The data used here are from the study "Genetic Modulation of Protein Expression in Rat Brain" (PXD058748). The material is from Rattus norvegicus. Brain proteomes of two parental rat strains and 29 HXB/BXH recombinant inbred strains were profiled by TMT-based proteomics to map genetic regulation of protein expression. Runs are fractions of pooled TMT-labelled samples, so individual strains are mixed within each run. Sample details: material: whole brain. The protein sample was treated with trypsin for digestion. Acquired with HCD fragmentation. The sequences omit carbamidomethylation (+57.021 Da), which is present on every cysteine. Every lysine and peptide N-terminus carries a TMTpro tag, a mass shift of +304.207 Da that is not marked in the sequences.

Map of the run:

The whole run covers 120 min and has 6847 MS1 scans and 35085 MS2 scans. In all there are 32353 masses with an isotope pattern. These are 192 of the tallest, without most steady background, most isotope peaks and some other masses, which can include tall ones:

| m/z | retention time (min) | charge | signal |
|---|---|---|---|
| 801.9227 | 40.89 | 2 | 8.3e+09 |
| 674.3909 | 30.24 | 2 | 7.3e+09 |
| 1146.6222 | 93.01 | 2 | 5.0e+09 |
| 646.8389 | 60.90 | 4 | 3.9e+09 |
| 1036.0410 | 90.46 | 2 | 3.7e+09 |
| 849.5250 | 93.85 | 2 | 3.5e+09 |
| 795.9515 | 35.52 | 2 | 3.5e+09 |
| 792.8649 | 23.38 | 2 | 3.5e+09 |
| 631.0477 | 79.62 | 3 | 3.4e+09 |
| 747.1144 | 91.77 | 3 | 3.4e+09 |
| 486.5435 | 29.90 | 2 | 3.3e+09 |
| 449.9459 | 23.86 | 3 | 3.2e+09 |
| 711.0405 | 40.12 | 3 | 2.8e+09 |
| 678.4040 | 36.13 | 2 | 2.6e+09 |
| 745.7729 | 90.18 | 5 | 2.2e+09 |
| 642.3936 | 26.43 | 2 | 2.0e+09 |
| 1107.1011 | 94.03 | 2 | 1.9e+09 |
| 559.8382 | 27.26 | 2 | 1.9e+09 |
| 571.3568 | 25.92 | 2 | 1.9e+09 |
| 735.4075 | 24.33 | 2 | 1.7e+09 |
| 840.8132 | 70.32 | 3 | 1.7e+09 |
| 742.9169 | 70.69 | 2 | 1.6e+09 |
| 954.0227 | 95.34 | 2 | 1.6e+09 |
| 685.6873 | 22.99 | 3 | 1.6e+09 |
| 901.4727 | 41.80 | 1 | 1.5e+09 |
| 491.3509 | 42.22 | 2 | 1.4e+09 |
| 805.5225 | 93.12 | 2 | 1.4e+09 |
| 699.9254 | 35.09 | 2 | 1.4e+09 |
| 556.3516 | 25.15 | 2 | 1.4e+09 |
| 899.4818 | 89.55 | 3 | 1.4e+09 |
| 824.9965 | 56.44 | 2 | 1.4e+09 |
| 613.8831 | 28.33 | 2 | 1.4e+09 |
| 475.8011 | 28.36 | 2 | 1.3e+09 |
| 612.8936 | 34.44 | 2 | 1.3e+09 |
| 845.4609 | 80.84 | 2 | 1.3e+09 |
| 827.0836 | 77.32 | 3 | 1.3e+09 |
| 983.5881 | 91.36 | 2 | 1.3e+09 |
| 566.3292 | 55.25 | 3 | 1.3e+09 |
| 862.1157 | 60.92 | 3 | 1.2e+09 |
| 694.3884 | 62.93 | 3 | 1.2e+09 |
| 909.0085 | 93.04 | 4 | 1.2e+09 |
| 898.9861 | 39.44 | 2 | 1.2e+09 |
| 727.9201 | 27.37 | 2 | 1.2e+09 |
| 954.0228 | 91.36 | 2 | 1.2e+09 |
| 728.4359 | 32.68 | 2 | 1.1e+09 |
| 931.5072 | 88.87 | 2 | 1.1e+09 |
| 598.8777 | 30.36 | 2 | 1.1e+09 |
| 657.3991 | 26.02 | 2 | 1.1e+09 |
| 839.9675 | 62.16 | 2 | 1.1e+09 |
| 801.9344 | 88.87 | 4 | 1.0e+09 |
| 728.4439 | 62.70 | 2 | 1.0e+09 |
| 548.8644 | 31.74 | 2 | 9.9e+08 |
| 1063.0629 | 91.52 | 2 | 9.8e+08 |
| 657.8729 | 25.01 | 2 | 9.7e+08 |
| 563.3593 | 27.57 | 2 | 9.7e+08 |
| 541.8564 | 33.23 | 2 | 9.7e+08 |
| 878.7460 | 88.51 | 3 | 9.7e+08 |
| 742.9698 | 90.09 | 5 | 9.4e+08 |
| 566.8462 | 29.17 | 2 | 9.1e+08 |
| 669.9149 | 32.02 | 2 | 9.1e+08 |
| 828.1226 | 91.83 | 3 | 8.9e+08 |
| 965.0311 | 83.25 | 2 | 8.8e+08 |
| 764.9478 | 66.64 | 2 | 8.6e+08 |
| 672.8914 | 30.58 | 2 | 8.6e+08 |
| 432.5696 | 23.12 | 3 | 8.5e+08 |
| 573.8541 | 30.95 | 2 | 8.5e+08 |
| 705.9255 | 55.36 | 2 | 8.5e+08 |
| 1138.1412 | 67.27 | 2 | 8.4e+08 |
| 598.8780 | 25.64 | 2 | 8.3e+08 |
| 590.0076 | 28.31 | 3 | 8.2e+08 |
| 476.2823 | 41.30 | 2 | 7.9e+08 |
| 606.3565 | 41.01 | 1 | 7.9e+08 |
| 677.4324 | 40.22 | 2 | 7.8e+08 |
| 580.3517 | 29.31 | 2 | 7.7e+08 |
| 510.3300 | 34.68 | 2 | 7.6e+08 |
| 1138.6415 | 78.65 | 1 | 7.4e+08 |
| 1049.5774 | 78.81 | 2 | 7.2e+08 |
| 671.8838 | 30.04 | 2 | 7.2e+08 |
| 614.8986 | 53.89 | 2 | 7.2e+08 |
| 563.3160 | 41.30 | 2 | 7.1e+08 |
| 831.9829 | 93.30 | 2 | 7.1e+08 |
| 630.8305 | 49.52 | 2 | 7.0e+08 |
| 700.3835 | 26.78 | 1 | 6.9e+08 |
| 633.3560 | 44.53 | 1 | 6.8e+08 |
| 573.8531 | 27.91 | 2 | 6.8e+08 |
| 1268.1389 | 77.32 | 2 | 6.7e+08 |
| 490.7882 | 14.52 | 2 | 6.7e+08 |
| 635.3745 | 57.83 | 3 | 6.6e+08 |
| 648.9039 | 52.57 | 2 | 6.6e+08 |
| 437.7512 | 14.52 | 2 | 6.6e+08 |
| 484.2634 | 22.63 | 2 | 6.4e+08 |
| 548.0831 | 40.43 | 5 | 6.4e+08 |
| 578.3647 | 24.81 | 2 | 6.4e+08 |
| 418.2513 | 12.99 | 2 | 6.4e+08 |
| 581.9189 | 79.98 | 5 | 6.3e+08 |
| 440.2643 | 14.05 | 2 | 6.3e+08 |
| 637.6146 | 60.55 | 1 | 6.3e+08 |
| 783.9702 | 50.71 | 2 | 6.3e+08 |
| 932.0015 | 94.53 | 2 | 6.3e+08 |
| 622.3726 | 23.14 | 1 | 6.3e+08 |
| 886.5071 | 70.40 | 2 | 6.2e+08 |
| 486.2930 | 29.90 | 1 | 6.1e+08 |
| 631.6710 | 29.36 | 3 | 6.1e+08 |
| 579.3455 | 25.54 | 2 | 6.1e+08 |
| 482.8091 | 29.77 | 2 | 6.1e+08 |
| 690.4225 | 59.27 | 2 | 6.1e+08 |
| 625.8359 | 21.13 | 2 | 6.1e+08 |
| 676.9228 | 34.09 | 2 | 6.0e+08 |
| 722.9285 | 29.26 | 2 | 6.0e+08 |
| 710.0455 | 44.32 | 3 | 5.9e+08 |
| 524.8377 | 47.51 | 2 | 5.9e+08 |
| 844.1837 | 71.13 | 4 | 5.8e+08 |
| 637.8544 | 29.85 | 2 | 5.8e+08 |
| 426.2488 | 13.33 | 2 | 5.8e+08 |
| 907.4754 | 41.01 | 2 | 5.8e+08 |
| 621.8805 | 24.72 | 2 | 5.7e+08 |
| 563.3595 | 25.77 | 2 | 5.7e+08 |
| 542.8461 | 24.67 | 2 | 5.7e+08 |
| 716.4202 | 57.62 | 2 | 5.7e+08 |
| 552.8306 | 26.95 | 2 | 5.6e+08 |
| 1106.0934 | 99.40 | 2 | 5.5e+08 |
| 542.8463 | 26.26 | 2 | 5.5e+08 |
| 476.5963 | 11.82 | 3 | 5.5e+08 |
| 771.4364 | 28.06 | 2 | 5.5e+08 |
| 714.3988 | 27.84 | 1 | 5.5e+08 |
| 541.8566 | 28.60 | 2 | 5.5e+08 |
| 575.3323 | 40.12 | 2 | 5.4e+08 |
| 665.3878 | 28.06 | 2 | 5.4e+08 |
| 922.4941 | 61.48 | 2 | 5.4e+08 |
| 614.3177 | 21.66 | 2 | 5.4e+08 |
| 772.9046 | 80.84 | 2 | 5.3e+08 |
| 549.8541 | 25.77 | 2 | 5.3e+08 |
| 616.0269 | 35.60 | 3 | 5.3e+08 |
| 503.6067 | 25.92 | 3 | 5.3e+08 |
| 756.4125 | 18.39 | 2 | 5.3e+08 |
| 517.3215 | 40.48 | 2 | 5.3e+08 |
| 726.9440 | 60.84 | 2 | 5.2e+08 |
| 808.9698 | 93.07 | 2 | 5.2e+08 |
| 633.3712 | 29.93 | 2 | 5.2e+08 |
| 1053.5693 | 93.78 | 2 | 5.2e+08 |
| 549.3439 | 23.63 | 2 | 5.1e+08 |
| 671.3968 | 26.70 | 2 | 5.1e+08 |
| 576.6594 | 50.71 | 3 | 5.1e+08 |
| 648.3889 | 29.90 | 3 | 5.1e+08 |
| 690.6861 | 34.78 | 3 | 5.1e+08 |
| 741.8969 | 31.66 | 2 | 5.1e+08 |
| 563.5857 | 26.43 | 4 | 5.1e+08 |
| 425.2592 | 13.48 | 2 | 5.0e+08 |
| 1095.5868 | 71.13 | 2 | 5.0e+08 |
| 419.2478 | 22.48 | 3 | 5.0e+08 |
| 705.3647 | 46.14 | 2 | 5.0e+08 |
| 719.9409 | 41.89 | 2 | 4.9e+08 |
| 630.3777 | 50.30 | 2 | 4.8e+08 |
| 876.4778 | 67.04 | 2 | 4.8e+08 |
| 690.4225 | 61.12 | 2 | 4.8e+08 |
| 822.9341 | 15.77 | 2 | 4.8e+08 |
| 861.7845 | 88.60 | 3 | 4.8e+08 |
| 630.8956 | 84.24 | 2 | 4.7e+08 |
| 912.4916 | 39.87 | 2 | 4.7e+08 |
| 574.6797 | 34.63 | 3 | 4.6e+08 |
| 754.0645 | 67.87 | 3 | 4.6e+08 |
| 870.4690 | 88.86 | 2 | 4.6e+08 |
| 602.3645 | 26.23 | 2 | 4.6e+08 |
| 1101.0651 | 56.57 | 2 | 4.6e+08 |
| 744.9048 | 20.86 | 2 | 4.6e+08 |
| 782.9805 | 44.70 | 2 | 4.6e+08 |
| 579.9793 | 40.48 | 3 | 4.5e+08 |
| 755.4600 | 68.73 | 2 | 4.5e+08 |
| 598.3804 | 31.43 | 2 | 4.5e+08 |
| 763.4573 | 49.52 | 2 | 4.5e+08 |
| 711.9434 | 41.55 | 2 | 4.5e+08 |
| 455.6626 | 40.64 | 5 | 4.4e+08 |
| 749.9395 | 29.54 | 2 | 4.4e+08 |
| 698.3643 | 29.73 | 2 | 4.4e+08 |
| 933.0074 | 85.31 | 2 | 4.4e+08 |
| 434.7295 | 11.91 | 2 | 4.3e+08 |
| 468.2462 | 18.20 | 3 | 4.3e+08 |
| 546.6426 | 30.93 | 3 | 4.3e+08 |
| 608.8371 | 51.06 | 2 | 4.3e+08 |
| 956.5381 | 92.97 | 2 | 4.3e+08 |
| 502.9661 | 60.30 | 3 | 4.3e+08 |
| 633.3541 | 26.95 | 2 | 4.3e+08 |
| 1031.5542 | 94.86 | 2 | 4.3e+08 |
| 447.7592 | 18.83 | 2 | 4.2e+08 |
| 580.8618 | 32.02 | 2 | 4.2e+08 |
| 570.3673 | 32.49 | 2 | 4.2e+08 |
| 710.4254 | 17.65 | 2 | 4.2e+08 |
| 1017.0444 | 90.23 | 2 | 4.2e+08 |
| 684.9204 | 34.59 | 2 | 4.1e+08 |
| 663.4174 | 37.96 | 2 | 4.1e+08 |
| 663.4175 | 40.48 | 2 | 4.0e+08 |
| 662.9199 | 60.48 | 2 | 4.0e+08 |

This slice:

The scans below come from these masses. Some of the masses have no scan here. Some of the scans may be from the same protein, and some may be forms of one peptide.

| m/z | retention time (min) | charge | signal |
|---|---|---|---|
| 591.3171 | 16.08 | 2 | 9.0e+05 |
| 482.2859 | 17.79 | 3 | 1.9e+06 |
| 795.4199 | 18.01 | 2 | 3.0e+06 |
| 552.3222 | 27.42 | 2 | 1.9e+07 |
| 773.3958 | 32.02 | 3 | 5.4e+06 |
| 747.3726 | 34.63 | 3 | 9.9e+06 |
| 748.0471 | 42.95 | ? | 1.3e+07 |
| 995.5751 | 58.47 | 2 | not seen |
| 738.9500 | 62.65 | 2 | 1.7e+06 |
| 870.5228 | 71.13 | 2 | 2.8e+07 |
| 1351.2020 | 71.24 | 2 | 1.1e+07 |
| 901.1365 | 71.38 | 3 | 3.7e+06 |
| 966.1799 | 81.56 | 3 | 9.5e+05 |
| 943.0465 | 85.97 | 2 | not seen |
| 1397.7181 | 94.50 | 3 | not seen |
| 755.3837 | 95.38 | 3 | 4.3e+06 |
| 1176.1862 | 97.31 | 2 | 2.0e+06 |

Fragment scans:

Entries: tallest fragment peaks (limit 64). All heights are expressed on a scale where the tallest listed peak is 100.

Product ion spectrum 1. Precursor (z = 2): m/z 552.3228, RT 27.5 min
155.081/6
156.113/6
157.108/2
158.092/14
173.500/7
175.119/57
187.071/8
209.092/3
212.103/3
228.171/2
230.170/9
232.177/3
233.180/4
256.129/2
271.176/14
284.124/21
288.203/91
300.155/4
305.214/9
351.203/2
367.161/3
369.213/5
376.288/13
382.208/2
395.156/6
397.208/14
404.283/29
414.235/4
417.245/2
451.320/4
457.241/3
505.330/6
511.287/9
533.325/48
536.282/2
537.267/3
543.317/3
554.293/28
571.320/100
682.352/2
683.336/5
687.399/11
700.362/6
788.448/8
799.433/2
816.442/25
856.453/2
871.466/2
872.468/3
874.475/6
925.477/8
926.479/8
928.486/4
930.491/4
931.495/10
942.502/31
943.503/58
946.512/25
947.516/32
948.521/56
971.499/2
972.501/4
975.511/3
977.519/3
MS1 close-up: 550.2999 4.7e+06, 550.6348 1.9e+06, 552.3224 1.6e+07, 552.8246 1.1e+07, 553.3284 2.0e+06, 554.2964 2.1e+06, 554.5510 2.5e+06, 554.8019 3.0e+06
Peptide call: VEPGELR
Reliability: 98%
Other possibilities: n/a
Source protein: Hyaluronan and proteoglycan link protein 2 (Hapln2, Q9ESM2)
Fragment annotation: 155.081 internal PG, 157.108 y1-H2O+, 158.092 y1-NH3+, 175.119 y1+, 187.071 internal GE, 271.176 y2-NH3+, 284.124 internal EPG, 288.203 y2+, 300.155 internal GEL, 305.214 cleaved tag, 376.288 a1+, 397.208 internal PGEL, 404.283 b1+, 417.245 y3+, 457.241 y4-NH3+, 505.330 a2+, 533.325 b2+, 543.317 precursor-H2O++, 554.293 y5-NH3+, 571.320 y5+, 682.352 y6-H2O+, 683.336 y6-NH3+, 687.399 b4+, 700.362 y6+, 788.448 a5+, 816.442 b5+

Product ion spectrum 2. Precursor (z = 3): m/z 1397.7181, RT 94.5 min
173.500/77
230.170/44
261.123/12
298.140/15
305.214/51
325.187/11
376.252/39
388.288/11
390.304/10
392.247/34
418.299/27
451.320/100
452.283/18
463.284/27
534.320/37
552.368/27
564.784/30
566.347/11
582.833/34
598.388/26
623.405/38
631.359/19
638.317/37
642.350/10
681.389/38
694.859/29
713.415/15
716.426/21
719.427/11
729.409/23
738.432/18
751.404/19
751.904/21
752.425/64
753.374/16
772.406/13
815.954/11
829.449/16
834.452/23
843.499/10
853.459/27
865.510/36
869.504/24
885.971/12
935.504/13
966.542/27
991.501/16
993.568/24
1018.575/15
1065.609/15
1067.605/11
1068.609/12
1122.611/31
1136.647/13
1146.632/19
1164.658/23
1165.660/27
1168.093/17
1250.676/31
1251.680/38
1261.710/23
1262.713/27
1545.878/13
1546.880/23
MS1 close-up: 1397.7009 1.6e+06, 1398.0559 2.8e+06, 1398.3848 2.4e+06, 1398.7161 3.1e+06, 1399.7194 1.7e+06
Peptide call: ISVDDALQHPYINVWYDPAEVEAPPPQIYDK
Reliability: 99%
Other possibilities: n/a
Source protein: Mitogen-activated protein kinase 10 (Mapk10, P49187)
Fragment annotation: 298.140 internal PAE, 305.214 cleaved tag, 390.304 a1+, 418.299 b1+, 451.320 y1+, 566.347 y2+, 582.833 y7++, 631.359 y8++, 642.350 b9++, 719.427 b4+, 729.409 y3+, 772.406 b11++, 834.452 b5+, 885.971 b13++, 935.504 b14++, 1018.575 b7+, 1067.605 y6+, 1068.609 y6+ isotope, 1146.632 b8+, 1164.658 y7+, 1165.660 y7+ isotope, 1261.710 y8+, 1262.713 y8+ isotope
Probably mixed in: ASAFALQEQPVVNAVIDDATK, 2+, precursor 1398.28. Ions: 463.284 b2+, 534.320 b3+, 552.368 y2+, 623.405 y3+, 681.389 b4+, 738.432 y4+, 752.425 b5+, 853.459 y5+, 865.510 b6+, 966.542 y6+, 993.568 b7+, 1065.609 y7+, 1122.611 b8+, 1136.647 y8+, 1250.676 b9+, 1545.878 y12+

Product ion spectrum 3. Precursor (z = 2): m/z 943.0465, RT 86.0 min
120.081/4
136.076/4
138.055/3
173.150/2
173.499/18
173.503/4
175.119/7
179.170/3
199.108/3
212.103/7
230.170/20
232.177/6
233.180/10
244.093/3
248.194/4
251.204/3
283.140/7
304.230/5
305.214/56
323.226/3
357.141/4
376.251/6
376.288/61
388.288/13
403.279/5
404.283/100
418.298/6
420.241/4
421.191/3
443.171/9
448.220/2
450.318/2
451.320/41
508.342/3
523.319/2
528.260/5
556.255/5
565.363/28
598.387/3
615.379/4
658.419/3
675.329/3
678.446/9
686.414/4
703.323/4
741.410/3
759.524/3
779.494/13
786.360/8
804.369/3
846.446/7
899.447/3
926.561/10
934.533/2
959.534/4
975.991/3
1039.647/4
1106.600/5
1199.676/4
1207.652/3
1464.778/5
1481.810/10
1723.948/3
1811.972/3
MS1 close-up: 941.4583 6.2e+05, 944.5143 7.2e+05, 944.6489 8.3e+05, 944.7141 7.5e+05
Peptide call: VPNACLFTINK
Reliability: 99%
Other possibilities: n/a
Source protein: Polymerase (RNA) II (DNA directed) polypeptide J (Predicted) (Polr2j, A6J085)
Fragment annotation: 120.081 F immonium, 212.103 internal PN, 283.140 internal PNA, 305.214 cleaved tag, 376.288 a1+, 404.283 b1+, 421.191 internal CLF, 443.171 internal PNAC, 451.320 y1+, 556.255 internal PNACL, 565.363 y2+, 615.379 b3+, 658.419 a4+, 678.446 y3+, 686.414 b4+, 703.323 internal PNACLF, 741.410 y10++, 779.494 y4+, 846.446 b5+, 926.561 y5+, 934.533 precursor-NH3++, 959.534 b6+, 1039.647 y6+, 1106.600 b7+, 1199.676 y7+, 1207.652 b8+, 1464.778 y10-NH3+, 1481.810 y10+

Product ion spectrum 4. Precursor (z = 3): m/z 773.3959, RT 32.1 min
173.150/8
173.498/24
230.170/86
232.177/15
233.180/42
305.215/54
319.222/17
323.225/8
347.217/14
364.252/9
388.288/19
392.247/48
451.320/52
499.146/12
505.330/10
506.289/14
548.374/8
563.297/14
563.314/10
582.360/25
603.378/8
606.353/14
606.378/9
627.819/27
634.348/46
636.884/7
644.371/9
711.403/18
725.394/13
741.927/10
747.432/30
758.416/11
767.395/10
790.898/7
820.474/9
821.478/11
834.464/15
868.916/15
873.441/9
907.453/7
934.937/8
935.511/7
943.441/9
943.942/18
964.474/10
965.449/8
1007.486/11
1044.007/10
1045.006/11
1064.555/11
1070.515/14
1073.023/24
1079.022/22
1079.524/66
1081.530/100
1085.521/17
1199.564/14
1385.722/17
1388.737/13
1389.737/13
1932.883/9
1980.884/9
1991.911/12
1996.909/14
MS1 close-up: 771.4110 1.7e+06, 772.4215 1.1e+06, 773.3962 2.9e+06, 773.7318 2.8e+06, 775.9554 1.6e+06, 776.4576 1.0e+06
Peptide call: SNGALSTEEREEEMK
Reliability: 99%
Other possibilities: n/a
Source protein: ELKS/Rab6-interacting/CAST family member 1 (Erc1, Q811U3)
Fragment annotation: 305.215 cleaved tag, 364.252 a1+, 392.247 b1+, 451.320 y1+, 506.289 b2+, 563.297 y6++, 563.314 b3+, 582.360 y2+, 606.353 a4+, 627.819 y7++, 634.348 b4+, 711.403 y3+, 747.432 b5+, 767.395 precursor-H2O+++, 834.464 b6+, 868.916 b13++, 935.511 b7+, 1064.555 b8+

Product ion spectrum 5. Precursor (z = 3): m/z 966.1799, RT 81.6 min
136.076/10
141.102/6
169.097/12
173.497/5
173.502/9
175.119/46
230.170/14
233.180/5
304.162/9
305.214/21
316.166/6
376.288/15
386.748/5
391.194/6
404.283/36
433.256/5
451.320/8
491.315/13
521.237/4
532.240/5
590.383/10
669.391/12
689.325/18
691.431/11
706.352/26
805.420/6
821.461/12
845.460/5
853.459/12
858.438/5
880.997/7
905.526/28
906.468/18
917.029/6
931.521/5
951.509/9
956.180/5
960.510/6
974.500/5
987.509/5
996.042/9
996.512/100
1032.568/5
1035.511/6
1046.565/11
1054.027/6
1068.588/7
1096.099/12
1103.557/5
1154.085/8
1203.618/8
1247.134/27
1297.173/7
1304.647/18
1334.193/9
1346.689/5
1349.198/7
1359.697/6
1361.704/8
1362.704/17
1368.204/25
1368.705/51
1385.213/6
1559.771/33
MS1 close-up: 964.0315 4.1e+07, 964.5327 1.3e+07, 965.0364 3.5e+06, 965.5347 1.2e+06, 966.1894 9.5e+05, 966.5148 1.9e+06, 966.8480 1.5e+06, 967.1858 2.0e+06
Peptide call: VSVTVDYIRPASPATETVPAFSER
Reliability: 99%
Other possibilities: n/a
Source protein: Staphylococcal nuclease domain-containing protein 1 (Snd1, Q66X93)
Fragment annotation: 136.076 Y immonium, 141.102 internal PA-CO, 169.097 internal PA, 175.119 y1+, 304.162 y2+, 305.214 cleaved tag, 316.166 internal PAF, 376.288 a1+, 391.194 y3+, 404.283 b1+, 433.256 internal YIR, 491.315 b2+, 521.237 y4-NH3+, 532.240 internal PAFSE, 590.383 b3+, 669.391 b9++, 689.325 y6-NH3+, 691.431 b4+, 706.352 y6+, 805.420 y7+, 858.438 y16++, 880.997 b14++, 905.526 b6+, 906.468 y8+, 931.521 b15++, 960.510 precursor-NH3+++, 987.509 y18-H2O++, 996.042 b16++, 996.512 y18++, 1035.511 y9+, 1046.565 b17++, 1054.027 y19++, 1068.588 b7+, 1096.099 b18++, 1103.557 y20++, 1154.085 y21++, 1203.618 y22++, 1247.134 y23++, 1304.647 y12+, 1361.704 b23++, 1559.771 y15+

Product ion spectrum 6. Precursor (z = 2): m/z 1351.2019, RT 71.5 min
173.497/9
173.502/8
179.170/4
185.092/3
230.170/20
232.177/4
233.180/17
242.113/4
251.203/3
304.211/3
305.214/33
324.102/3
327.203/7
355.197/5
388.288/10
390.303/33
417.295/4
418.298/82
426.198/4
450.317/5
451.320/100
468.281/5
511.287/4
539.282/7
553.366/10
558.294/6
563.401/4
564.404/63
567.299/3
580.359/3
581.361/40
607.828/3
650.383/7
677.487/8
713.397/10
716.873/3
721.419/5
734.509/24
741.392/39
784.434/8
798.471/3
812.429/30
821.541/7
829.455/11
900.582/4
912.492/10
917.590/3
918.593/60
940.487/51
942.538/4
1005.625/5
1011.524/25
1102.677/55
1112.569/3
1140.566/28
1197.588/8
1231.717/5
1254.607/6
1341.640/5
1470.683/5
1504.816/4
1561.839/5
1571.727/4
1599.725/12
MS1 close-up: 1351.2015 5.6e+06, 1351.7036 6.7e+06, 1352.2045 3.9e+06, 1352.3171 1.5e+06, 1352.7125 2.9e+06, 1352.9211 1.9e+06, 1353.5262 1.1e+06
Peptide call: LYCAQAEGGSEEPSPSGILK
Reliability: 99%
Other possibilities: n/a
Source protein: Band 3 anion transport protein (Slc4a1, P23562)
Fragment annotation: 185.092 internal PS, 242.113 internal PSG, 305.214 cleaved tag, 324.102 internal YC, 355.197 internal PSGI, 390.303 a1+, 418.298 b1+, 426.198 internal PSPSG, 451.320 y1+, 468.281 internal PSGIL, 539.282 internal PSPSGI, 553.366 a2+, 564.404 y2+, 581.361 b2+, 677.487 y3+, 713.397 a3+, 734.509 y4+, 741.392 b3+, 784.434 a4+, 812.429 b4+, 821.541 y5+, 900.582 y6-H2O+, 912.492 a5+, 918.593 y6+, 940.487 b5+, 1005.625 y7+, 1011.524 b6+, 1102.677 y8+, 1112.569 a7+, 1140.566 b7+, 1197.588 b8+, 1231.717 y9+, 1254.607 b9+, 1341.640 b10+, 1470.683 b11+, 1504.816 y12+, 1561.839 y13+, 1571.727 a12+, 1599.725 b12+

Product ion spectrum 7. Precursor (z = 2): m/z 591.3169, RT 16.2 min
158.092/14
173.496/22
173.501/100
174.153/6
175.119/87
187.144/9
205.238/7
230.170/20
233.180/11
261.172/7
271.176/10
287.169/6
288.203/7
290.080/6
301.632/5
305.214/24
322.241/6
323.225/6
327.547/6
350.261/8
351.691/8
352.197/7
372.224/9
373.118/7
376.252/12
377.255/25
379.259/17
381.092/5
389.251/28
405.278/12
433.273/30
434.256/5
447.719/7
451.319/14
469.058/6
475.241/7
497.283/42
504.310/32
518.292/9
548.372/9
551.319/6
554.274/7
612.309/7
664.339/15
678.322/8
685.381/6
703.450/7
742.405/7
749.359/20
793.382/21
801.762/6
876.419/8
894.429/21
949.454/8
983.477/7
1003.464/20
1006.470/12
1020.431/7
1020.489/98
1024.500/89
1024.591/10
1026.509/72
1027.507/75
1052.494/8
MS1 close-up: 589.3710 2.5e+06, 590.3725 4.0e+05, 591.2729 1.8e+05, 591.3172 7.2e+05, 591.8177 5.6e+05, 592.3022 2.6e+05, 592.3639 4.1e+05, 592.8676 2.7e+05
Peptide call: QACETLR
Reliability: 99%
Other possibilities: n/a
Source protein: Peroxisomal targeting signal 1 receptor (Pex5, Q2M2R8)
Fragment annotation: 158.092 y1-NH3+, 175.119 y1+, 271.176 y2-NH3+, 288.203 y2+, 305.214 cleaved tag, 372.224 y3-NH3+, 389.251 y3+, 405.278 a1+, 433.273 b1+, 504.310 b2+, 518.292 y4+, 664.339 b3+, 678.322 y5+, 749.359 y6+, 793.382 b4+, 876.419 b5-H2O+, 894.429 b5+

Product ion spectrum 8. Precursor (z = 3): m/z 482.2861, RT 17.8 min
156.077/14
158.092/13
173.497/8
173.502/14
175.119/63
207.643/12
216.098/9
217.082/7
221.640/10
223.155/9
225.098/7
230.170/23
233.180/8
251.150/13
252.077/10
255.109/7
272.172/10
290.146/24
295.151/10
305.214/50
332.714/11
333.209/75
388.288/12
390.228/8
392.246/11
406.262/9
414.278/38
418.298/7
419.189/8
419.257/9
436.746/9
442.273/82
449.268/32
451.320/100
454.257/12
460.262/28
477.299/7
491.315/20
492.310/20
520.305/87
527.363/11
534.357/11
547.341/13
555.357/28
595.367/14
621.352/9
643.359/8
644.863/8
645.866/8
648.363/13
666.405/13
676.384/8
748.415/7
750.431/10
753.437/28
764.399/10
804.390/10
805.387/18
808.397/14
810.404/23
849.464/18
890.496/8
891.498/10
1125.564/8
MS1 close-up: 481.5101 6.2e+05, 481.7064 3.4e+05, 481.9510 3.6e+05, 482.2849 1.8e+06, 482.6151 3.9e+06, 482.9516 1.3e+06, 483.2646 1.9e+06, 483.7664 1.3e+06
Peptide call: HLHSAGIIHR
Reliability: 99%
Other possibilities: n/a
Source protein: Mitogen-activated protein kinase 10 (Mapk10, P49187) (or a close relative)
Fragment annotation: 158.092 y1-NH3+, 175.119 y1+, 216.098 internal SAG, 221.640 b1++, 295.151 y2-NH3+, 305.214 cleaved tag, 390.228 b4++, 414.278 a1+, 436.746 y8-H2O++, 442.273 b1+, 454.257 b6++, 527.363 a2+, 555.357 b2+, 595.367 y5+, 666.405 y6+, 753.437 y7+, 890.496 y8+

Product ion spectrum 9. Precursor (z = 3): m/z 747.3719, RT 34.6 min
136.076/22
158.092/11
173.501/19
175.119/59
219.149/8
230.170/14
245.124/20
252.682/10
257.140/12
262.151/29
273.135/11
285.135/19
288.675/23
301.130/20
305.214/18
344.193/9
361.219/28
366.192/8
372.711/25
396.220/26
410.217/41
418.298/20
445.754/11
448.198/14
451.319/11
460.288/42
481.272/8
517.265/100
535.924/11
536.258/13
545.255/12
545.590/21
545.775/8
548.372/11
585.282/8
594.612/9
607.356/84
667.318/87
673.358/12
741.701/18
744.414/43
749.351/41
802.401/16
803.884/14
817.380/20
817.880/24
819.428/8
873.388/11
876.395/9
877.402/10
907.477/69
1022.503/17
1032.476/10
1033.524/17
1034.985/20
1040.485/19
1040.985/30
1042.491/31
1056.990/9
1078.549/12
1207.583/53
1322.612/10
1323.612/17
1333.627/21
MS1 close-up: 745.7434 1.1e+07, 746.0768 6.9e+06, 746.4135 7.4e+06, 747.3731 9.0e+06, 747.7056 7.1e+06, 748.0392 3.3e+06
Peptide call: RDNEVDGQDYHFVVSR
Reliability: 99%
Other possibilities: n/a
Source protein: Disks large homolog 3 (Dlg3, Q62936)
Fragment annotation: 136.076 Y immonium, 158.092 y1-NH3+, 175.119 y1+, 245.124 y2-NH3+, 257.140 internal HF-CO, 262.151 y2+, 273.135 internal YH-CO, 285.135 internal HF, 288.675 b2++, 301.130 internal YH, 305.214 cleaved tag, 344.193 y3-NH3+, 361.219 y3+, 372.711 y6++, 410.217 b4++, 448.198 internal YHF, 460.288 y4+, 517.265 b6++, 545.775 b7++, 607.356 y5+, 667.318 b9++, 673.358 b3-NH3+, 741.701 precursor-NH3+++, 744.414 y6+, 802.401 b4-NH3+, 817.380 b11++, 817.880 b11++ isotope, 819.428 b4+, 907.477 y7+, 1022.503 y8+, 1033.524 b6+, 1207.583 y10+, 1322.612 y11+, 1333.627 b9+

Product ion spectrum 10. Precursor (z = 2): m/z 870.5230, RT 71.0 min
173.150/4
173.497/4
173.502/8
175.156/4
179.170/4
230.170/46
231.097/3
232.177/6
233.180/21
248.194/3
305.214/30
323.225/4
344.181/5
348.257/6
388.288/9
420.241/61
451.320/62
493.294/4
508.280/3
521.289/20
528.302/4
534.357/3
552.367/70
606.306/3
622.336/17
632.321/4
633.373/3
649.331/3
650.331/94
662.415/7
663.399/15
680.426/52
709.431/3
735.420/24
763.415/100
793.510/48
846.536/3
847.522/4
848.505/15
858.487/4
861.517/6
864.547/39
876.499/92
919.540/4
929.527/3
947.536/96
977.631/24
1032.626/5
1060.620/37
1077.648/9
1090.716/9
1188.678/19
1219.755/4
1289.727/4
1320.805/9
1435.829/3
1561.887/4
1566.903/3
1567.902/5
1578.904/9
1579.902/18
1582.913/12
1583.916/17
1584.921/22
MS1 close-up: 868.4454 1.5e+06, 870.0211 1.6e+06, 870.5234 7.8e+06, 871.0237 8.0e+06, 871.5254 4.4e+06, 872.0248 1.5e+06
Peptide call: DTELLALQTK
Reliability: 99%
Other possibilities: n/a
Source protein: ELKS/Rab6-interacting/CAST family member 1 (Erc1, Q811U3)
Fragment annotation: 231.097 internal TE, 305.214 cleaved tag, 344.181 internal TEL, 420.241 b1+, 451.320 y1+, 493.294 a2+, 521.289 b2+, 534.357 y2-H2O+, 552.367 y2+, 622.336 a3+, 632.321 b3-H2O+, 650.331 b3+, 662.415 y3-H2O+, 663.399 y3-NH3+, 680.426 y3+, 735.420 a4+, 763.415 b4+, 793.510 y4+, 846.536 y5-H2O+, 847.522 y5-NH3+, 848.505 a5+, 858.487 b5-H2O+, 861.517 precursor-H2O++, 864.547 y5+, 876.499 b5+, 919.540 a6+, 929.527 b6-H2O+, 947.536 b6+, 977.631 y6+, 1032.626 a7+, 1060.620 b7+, 1090.716 y7+, 1188.678 b8+, 1219.755 y8+, 1289.727 b9+, 1320.805 y9+

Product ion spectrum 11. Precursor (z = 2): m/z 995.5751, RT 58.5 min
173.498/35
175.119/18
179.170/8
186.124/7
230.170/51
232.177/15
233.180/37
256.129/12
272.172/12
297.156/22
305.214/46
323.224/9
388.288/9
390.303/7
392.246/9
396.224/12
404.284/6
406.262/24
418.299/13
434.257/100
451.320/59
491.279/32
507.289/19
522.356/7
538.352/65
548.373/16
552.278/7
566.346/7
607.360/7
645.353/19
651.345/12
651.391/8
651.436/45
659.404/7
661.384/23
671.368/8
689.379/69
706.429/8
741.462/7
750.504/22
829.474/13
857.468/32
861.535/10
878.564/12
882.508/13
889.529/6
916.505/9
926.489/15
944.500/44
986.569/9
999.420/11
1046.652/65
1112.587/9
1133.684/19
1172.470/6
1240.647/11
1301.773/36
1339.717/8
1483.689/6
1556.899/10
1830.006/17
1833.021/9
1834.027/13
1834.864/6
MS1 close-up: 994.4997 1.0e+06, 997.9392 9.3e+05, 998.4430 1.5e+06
Peptide call: EGPTPASPAQVLSK
Reliability: 99%
Other possibilities: n/a
Source protein: Triokinase/FMN cyclase (Tkfc, Q4KLZ6)
Fragment annotation: 256.129 internal GPT, 297.156 internal PAQ, 305.214 cleaved tag, 396.224 internal PAQV, 406.262 a1+, 434.257 b1+, 451.320 y1+, 491.279 b2+, 538.352 y2+, 552.278 internal PASPAQ, 651.391 y10++, 651.436 y3+, 661.384 a4+, 671.368 b4-H2O+, 689.379 b4+, 750.504 y4+, 829.474 a6+, 857.468 b6+, 861.535 y5-NH3+, 878.564 y5+, 916.505 a7+, 926.489 b7-H2O+, 944.500 b7+, 986.569 precursor-H2O++, 1046.652 y7+, 1112.587 b9+, 1133.684 y8+, 1240.647 b10+, 1301.773 y10+, 1339.717 b11+, 1556.899 y13+

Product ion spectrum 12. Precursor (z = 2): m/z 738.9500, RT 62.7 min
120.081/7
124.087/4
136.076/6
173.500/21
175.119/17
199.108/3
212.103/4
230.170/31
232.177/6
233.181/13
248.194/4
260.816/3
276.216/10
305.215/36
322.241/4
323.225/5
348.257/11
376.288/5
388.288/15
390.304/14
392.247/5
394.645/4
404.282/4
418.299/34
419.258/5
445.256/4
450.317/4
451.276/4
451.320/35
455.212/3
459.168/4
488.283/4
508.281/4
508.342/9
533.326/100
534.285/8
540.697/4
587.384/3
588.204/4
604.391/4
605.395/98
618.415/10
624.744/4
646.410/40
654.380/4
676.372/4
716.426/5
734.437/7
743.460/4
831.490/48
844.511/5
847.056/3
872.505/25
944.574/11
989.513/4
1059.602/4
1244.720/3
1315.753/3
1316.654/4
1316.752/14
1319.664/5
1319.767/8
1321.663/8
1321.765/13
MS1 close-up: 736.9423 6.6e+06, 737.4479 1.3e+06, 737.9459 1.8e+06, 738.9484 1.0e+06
Peptide call: LDLPEPGK
Reliability: 99%
Other possibilities: n/a
Source protein: USP6 N-terminal-like protein (Usp6nl, A0A8I6AXD4)
Fragment annotation: 305.215 cleaved tag, 390.304 a1+, 418.299 b1+, 451.320 y1+, 455.212 internal DLPE, 508.342 y2+, 533.326 b2+, 587.384 y3-H2O+, 605.395 y3+, 618.415 a3+, 646.410 b3+, 716.426 y4-H2O+, 734.437 y4+, 743.460 b4+, 831.490 y5+, 844.511 a5+, 872.505 b5+, 944.574 y6+, 1059.602 y7+

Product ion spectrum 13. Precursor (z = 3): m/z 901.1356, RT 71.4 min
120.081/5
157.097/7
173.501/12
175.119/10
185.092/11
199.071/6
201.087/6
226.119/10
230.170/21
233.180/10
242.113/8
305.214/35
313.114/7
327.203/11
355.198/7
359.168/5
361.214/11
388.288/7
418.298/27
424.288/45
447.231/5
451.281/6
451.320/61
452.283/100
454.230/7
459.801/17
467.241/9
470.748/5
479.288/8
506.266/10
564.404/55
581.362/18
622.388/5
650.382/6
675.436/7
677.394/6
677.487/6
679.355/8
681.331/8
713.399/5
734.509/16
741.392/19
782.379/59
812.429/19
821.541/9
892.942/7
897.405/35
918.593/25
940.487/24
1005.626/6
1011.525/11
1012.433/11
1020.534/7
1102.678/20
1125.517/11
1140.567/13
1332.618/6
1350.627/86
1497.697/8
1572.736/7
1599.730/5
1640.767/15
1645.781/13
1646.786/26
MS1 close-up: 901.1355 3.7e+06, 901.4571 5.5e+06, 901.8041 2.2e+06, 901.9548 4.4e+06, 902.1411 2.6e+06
The same neutral mass as scan 6, in a different charge state and at about the same time. Recurring here: scan 6's y1+, y2+, y3+, y4+, y5+, y6+, y7+ and y8+.
Peptide call: LYCAQAEGGSEEPSPSGILK
Reliability: 99%
Other possibilities: n/a
Source protein: Band 3 anion transport protein (Slc4a1, P23562)
Fragment annotation: 242.113 internal PSG, 305.214 cleaved tag, 355.198 internal PSGI, 418.298 b1+, 451.320 y1+, 459.801 y6++, 564.404 y2+, 581.362 b2+, 677.487 y3+, 713.399 a3+, 734.509 y4+, 741.392 b3+, 812.429 b4+, 821.541 y5+, 918.593 y6+, 940.487 b5+, 1005.626 y7+, 1011.525 b6+, 1102.678 y8+, 1140.567 b7+, 1599.730 b12+
Probably mixed in: FPQLDDTSFANSR, 2+, precursor 901.45. Ions: 175.119 y1+, 447.231 y4+, 677.394 b3+, 681.331 y6+, 782.379 y7+, 897.405 y8+, 1012.433 y9+, 1020.534 b6+, 1125.517 y10+, 1350.627 y12+

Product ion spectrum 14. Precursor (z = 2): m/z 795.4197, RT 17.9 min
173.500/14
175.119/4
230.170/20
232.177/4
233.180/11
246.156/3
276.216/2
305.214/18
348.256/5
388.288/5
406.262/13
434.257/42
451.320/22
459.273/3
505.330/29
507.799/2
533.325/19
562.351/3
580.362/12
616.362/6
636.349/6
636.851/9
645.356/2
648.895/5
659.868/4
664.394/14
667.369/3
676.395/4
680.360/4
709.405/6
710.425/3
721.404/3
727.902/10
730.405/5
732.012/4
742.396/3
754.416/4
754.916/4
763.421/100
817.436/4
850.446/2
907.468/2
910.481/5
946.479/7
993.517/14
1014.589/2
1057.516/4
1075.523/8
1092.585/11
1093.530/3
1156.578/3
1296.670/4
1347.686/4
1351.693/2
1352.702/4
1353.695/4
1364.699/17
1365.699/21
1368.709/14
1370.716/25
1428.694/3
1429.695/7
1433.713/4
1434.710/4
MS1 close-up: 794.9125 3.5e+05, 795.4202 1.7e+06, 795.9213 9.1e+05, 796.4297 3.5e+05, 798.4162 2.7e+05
Peptide call: EVM[Oxidation]NSEEK
Reliability: 99%
Other possibilities: n/a
Source protein: Mitogen-activated protein kinase 10 (Mapk10, P49187)
Fragment annotation: 305.214 cleaved tag, 406.262 a1+, 434.257 b1+, 451.320 y1+, 505.330 a2+, 533.325 b2+, 562.351 y2-H2O+, 580.362 y2+, 616.362 b3-CH4SO+, 680.360 b3+, 709.405 y3+, 730.405 b4-CH4SO+, 763.421 precursor-CH4SO++, 817.436 b5-CH4SO+, 910.481 y5+, 946.479 b6-CH4SO+, 993.517 y6-CH4SO+, 1057.516 y6+, 1075.523 b7-CH4SO+, 1092.585 y7-CH4SO+, 1156.578 y7+

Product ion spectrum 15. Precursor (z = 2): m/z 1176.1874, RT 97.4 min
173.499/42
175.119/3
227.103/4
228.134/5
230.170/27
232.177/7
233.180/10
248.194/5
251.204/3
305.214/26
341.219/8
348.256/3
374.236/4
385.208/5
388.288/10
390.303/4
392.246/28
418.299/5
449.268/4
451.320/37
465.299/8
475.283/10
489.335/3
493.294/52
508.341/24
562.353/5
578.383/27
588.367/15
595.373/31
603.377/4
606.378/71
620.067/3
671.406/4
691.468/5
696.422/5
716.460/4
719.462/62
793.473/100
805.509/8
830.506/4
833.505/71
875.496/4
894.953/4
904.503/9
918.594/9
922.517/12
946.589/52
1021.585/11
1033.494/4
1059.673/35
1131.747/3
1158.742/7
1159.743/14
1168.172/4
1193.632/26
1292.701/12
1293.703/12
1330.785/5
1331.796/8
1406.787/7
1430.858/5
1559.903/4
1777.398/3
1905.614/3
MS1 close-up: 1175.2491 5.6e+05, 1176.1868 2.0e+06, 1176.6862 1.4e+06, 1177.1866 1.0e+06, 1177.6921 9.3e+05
Peptide call: STIINILVGDVEPTSGK
Reliability: 99%
Other possibilities: n/a
Source protein: Cholesterol transporter ABCA5 (Abca5, Q8CF82)
Fragment annotation: 227.103 internal EP, 228.134 internal IN, 305.214 cleaved tag, 341.219 internal IIN, 385.208 internal LVGD, 392.246 b1+, 451.320 y1+, 465.299 a2+, 475.283 b2-H2O+, 493.294 b2+, 508.341 y2+, 578.383 a3+, 588.367 b3-H2O+, 595.373 y3+, 606.378 b3+, 691.468 a4+, 696.422 y4+, 719.462 b4+, 793.473 y5+, 805.509 a5+, 833.505 b5+, 904.503 y6-H2O+, 918.594 a6+, 922.517 y6+, 946.589 b6+, 1021.585 y7+, 1059.673 b7+, 1158.742 b8+, 1193.632 y9+, 1292.701 y10+, 1293.703 y10+ isotope, 1330.785 b10+

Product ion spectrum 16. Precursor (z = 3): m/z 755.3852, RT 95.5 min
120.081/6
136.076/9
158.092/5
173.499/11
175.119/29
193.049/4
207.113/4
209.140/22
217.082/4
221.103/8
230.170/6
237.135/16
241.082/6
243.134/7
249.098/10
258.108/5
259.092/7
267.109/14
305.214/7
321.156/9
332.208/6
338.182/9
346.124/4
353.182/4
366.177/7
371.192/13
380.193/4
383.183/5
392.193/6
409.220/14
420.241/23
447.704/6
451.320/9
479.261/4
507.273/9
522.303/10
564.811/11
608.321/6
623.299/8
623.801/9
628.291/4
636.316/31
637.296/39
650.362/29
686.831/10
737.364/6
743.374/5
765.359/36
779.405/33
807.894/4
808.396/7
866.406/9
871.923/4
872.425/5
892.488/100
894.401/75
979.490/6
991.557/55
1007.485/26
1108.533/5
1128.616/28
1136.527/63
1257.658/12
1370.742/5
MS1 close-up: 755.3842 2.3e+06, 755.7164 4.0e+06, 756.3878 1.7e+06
Peptide call: DSEEELEHVIEQIAYR
Reliability: 99%
Other possibilities: n/a
Source protein: Band 3 anion transport protein (Slc4a1, P23562)
Fragment annotation: 136.076 Y immonium, 158.092 y1-NH3+, 175.119 y1+, 209.140 internal HV-CO, 217.082 internal SE, 237.135 internal HV, 241.082 internal EE-H2O, 243.134 internal EL, 249.098 internal EH-H2O, 258.108 internal EQ, 259.092 internal EE, 267.109 internal EH, 305.214 cleaved tag, 321.156 y2-NH3+, 338.182 y2+, 346.124 internal SEE, 353.182 internal IEQ-H2O, 366.177 internal EHV, 371.192 internal IEQ, 380.193 internal LEH, 392.193 y3-NH3+, 409.220 y3+, 420.241 b1+, 479.261 internal LEHV, 507.273 b2+, 522.303 y4+, 564.811 y9++, 608.321 a3+, 628.291 b8-H2O++, 636.316 b3+, 637.296 b8++, 650.362 y5+, 686.831 b9++, 737.364 a4+, 743.374 b10++, 765.359 b4+, 779.405 y6+, 807.894 b11++, 808.396 b11++ isotope, 866.406 a5+, 871.923 b12++, 872.425 b12++ isotope, 892.488 y7+, 894.401 b5+, 979.490 a6+, 991.557 y8+, 1007.485 b6+, 1108.533 a7+, 1128.616 y9+, 1136.527 b7+, 1257.658 y10+, 1370.742 y11+

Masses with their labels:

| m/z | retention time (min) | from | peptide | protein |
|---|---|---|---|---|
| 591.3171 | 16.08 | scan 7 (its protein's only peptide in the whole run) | QACETLR | Pex5 (rests on one peptide) |
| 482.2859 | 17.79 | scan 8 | HLHSAGIIHR | Mapk10 (or a close relative) |
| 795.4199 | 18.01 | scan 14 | EVM[Oxidation]NSEEK | Mapk10 |
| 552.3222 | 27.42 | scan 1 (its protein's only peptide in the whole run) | VEPGELR | Hapln2 (rests on one peptide) |
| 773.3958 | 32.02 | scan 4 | SNGALSTEEREEEMK | Erc1 |
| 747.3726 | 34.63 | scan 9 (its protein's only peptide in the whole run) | RDNEVDGQDYHFVVSR | Dlg3 (rests on one peptide) |
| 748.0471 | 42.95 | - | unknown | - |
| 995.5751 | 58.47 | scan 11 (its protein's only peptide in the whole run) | EGPTPASPAQVLSK | Tkfc (rests on one peptide) |
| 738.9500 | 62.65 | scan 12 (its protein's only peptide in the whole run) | LDLPEPGK | Usp6nl (rests on one peptide) |
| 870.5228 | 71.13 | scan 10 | DTELLALQTK | Erc1 |
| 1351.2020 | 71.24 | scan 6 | LYCAQAEGGSEEPSPSGILK | Slc4a1 |
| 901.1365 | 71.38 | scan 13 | LYCAQAEGGSEEPSPSGILK | Slc4a1 |
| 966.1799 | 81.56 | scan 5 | VSVTVDYIRPASPATETVPAFSER | Snd1 |
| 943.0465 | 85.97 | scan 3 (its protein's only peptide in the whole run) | VPNACLFTINK | Polr2j (rests on one peptide) |
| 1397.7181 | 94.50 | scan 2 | ISVDDALQHPYINVWYDPAEVEAPPPQIYDK | Mapk10 |
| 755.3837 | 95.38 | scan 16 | DSEEELEHVIEQIAYR | Slc4a1 |
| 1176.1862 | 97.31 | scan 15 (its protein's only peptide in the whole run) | STIINILVGDVEPTSGK | Abca5 (rests on one peptide) |

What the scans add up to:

- Scans 2, 8 and 14: 3 peptides of Mitogen-activated protein kinase 10 (Mapk10, P49187). These scans cover residues 179-188, 348-378 and 397-404 of its 464 residues. 1 of the peptides could also come from a close relative.
- Scans 4 and 10: 2 peptides of ELKS/Rab6-interacting/CAST family member 1 (Erc1, Q811U3). These scans cover residues 410-424 and 451-460 of its 948 residues.
- Scans 6, 13 and 16: 2 peptides of Band 3 anion transport protein (Slc4a1, P23562). These scans cover residues 17-32 and 213-232 of its 927 residues.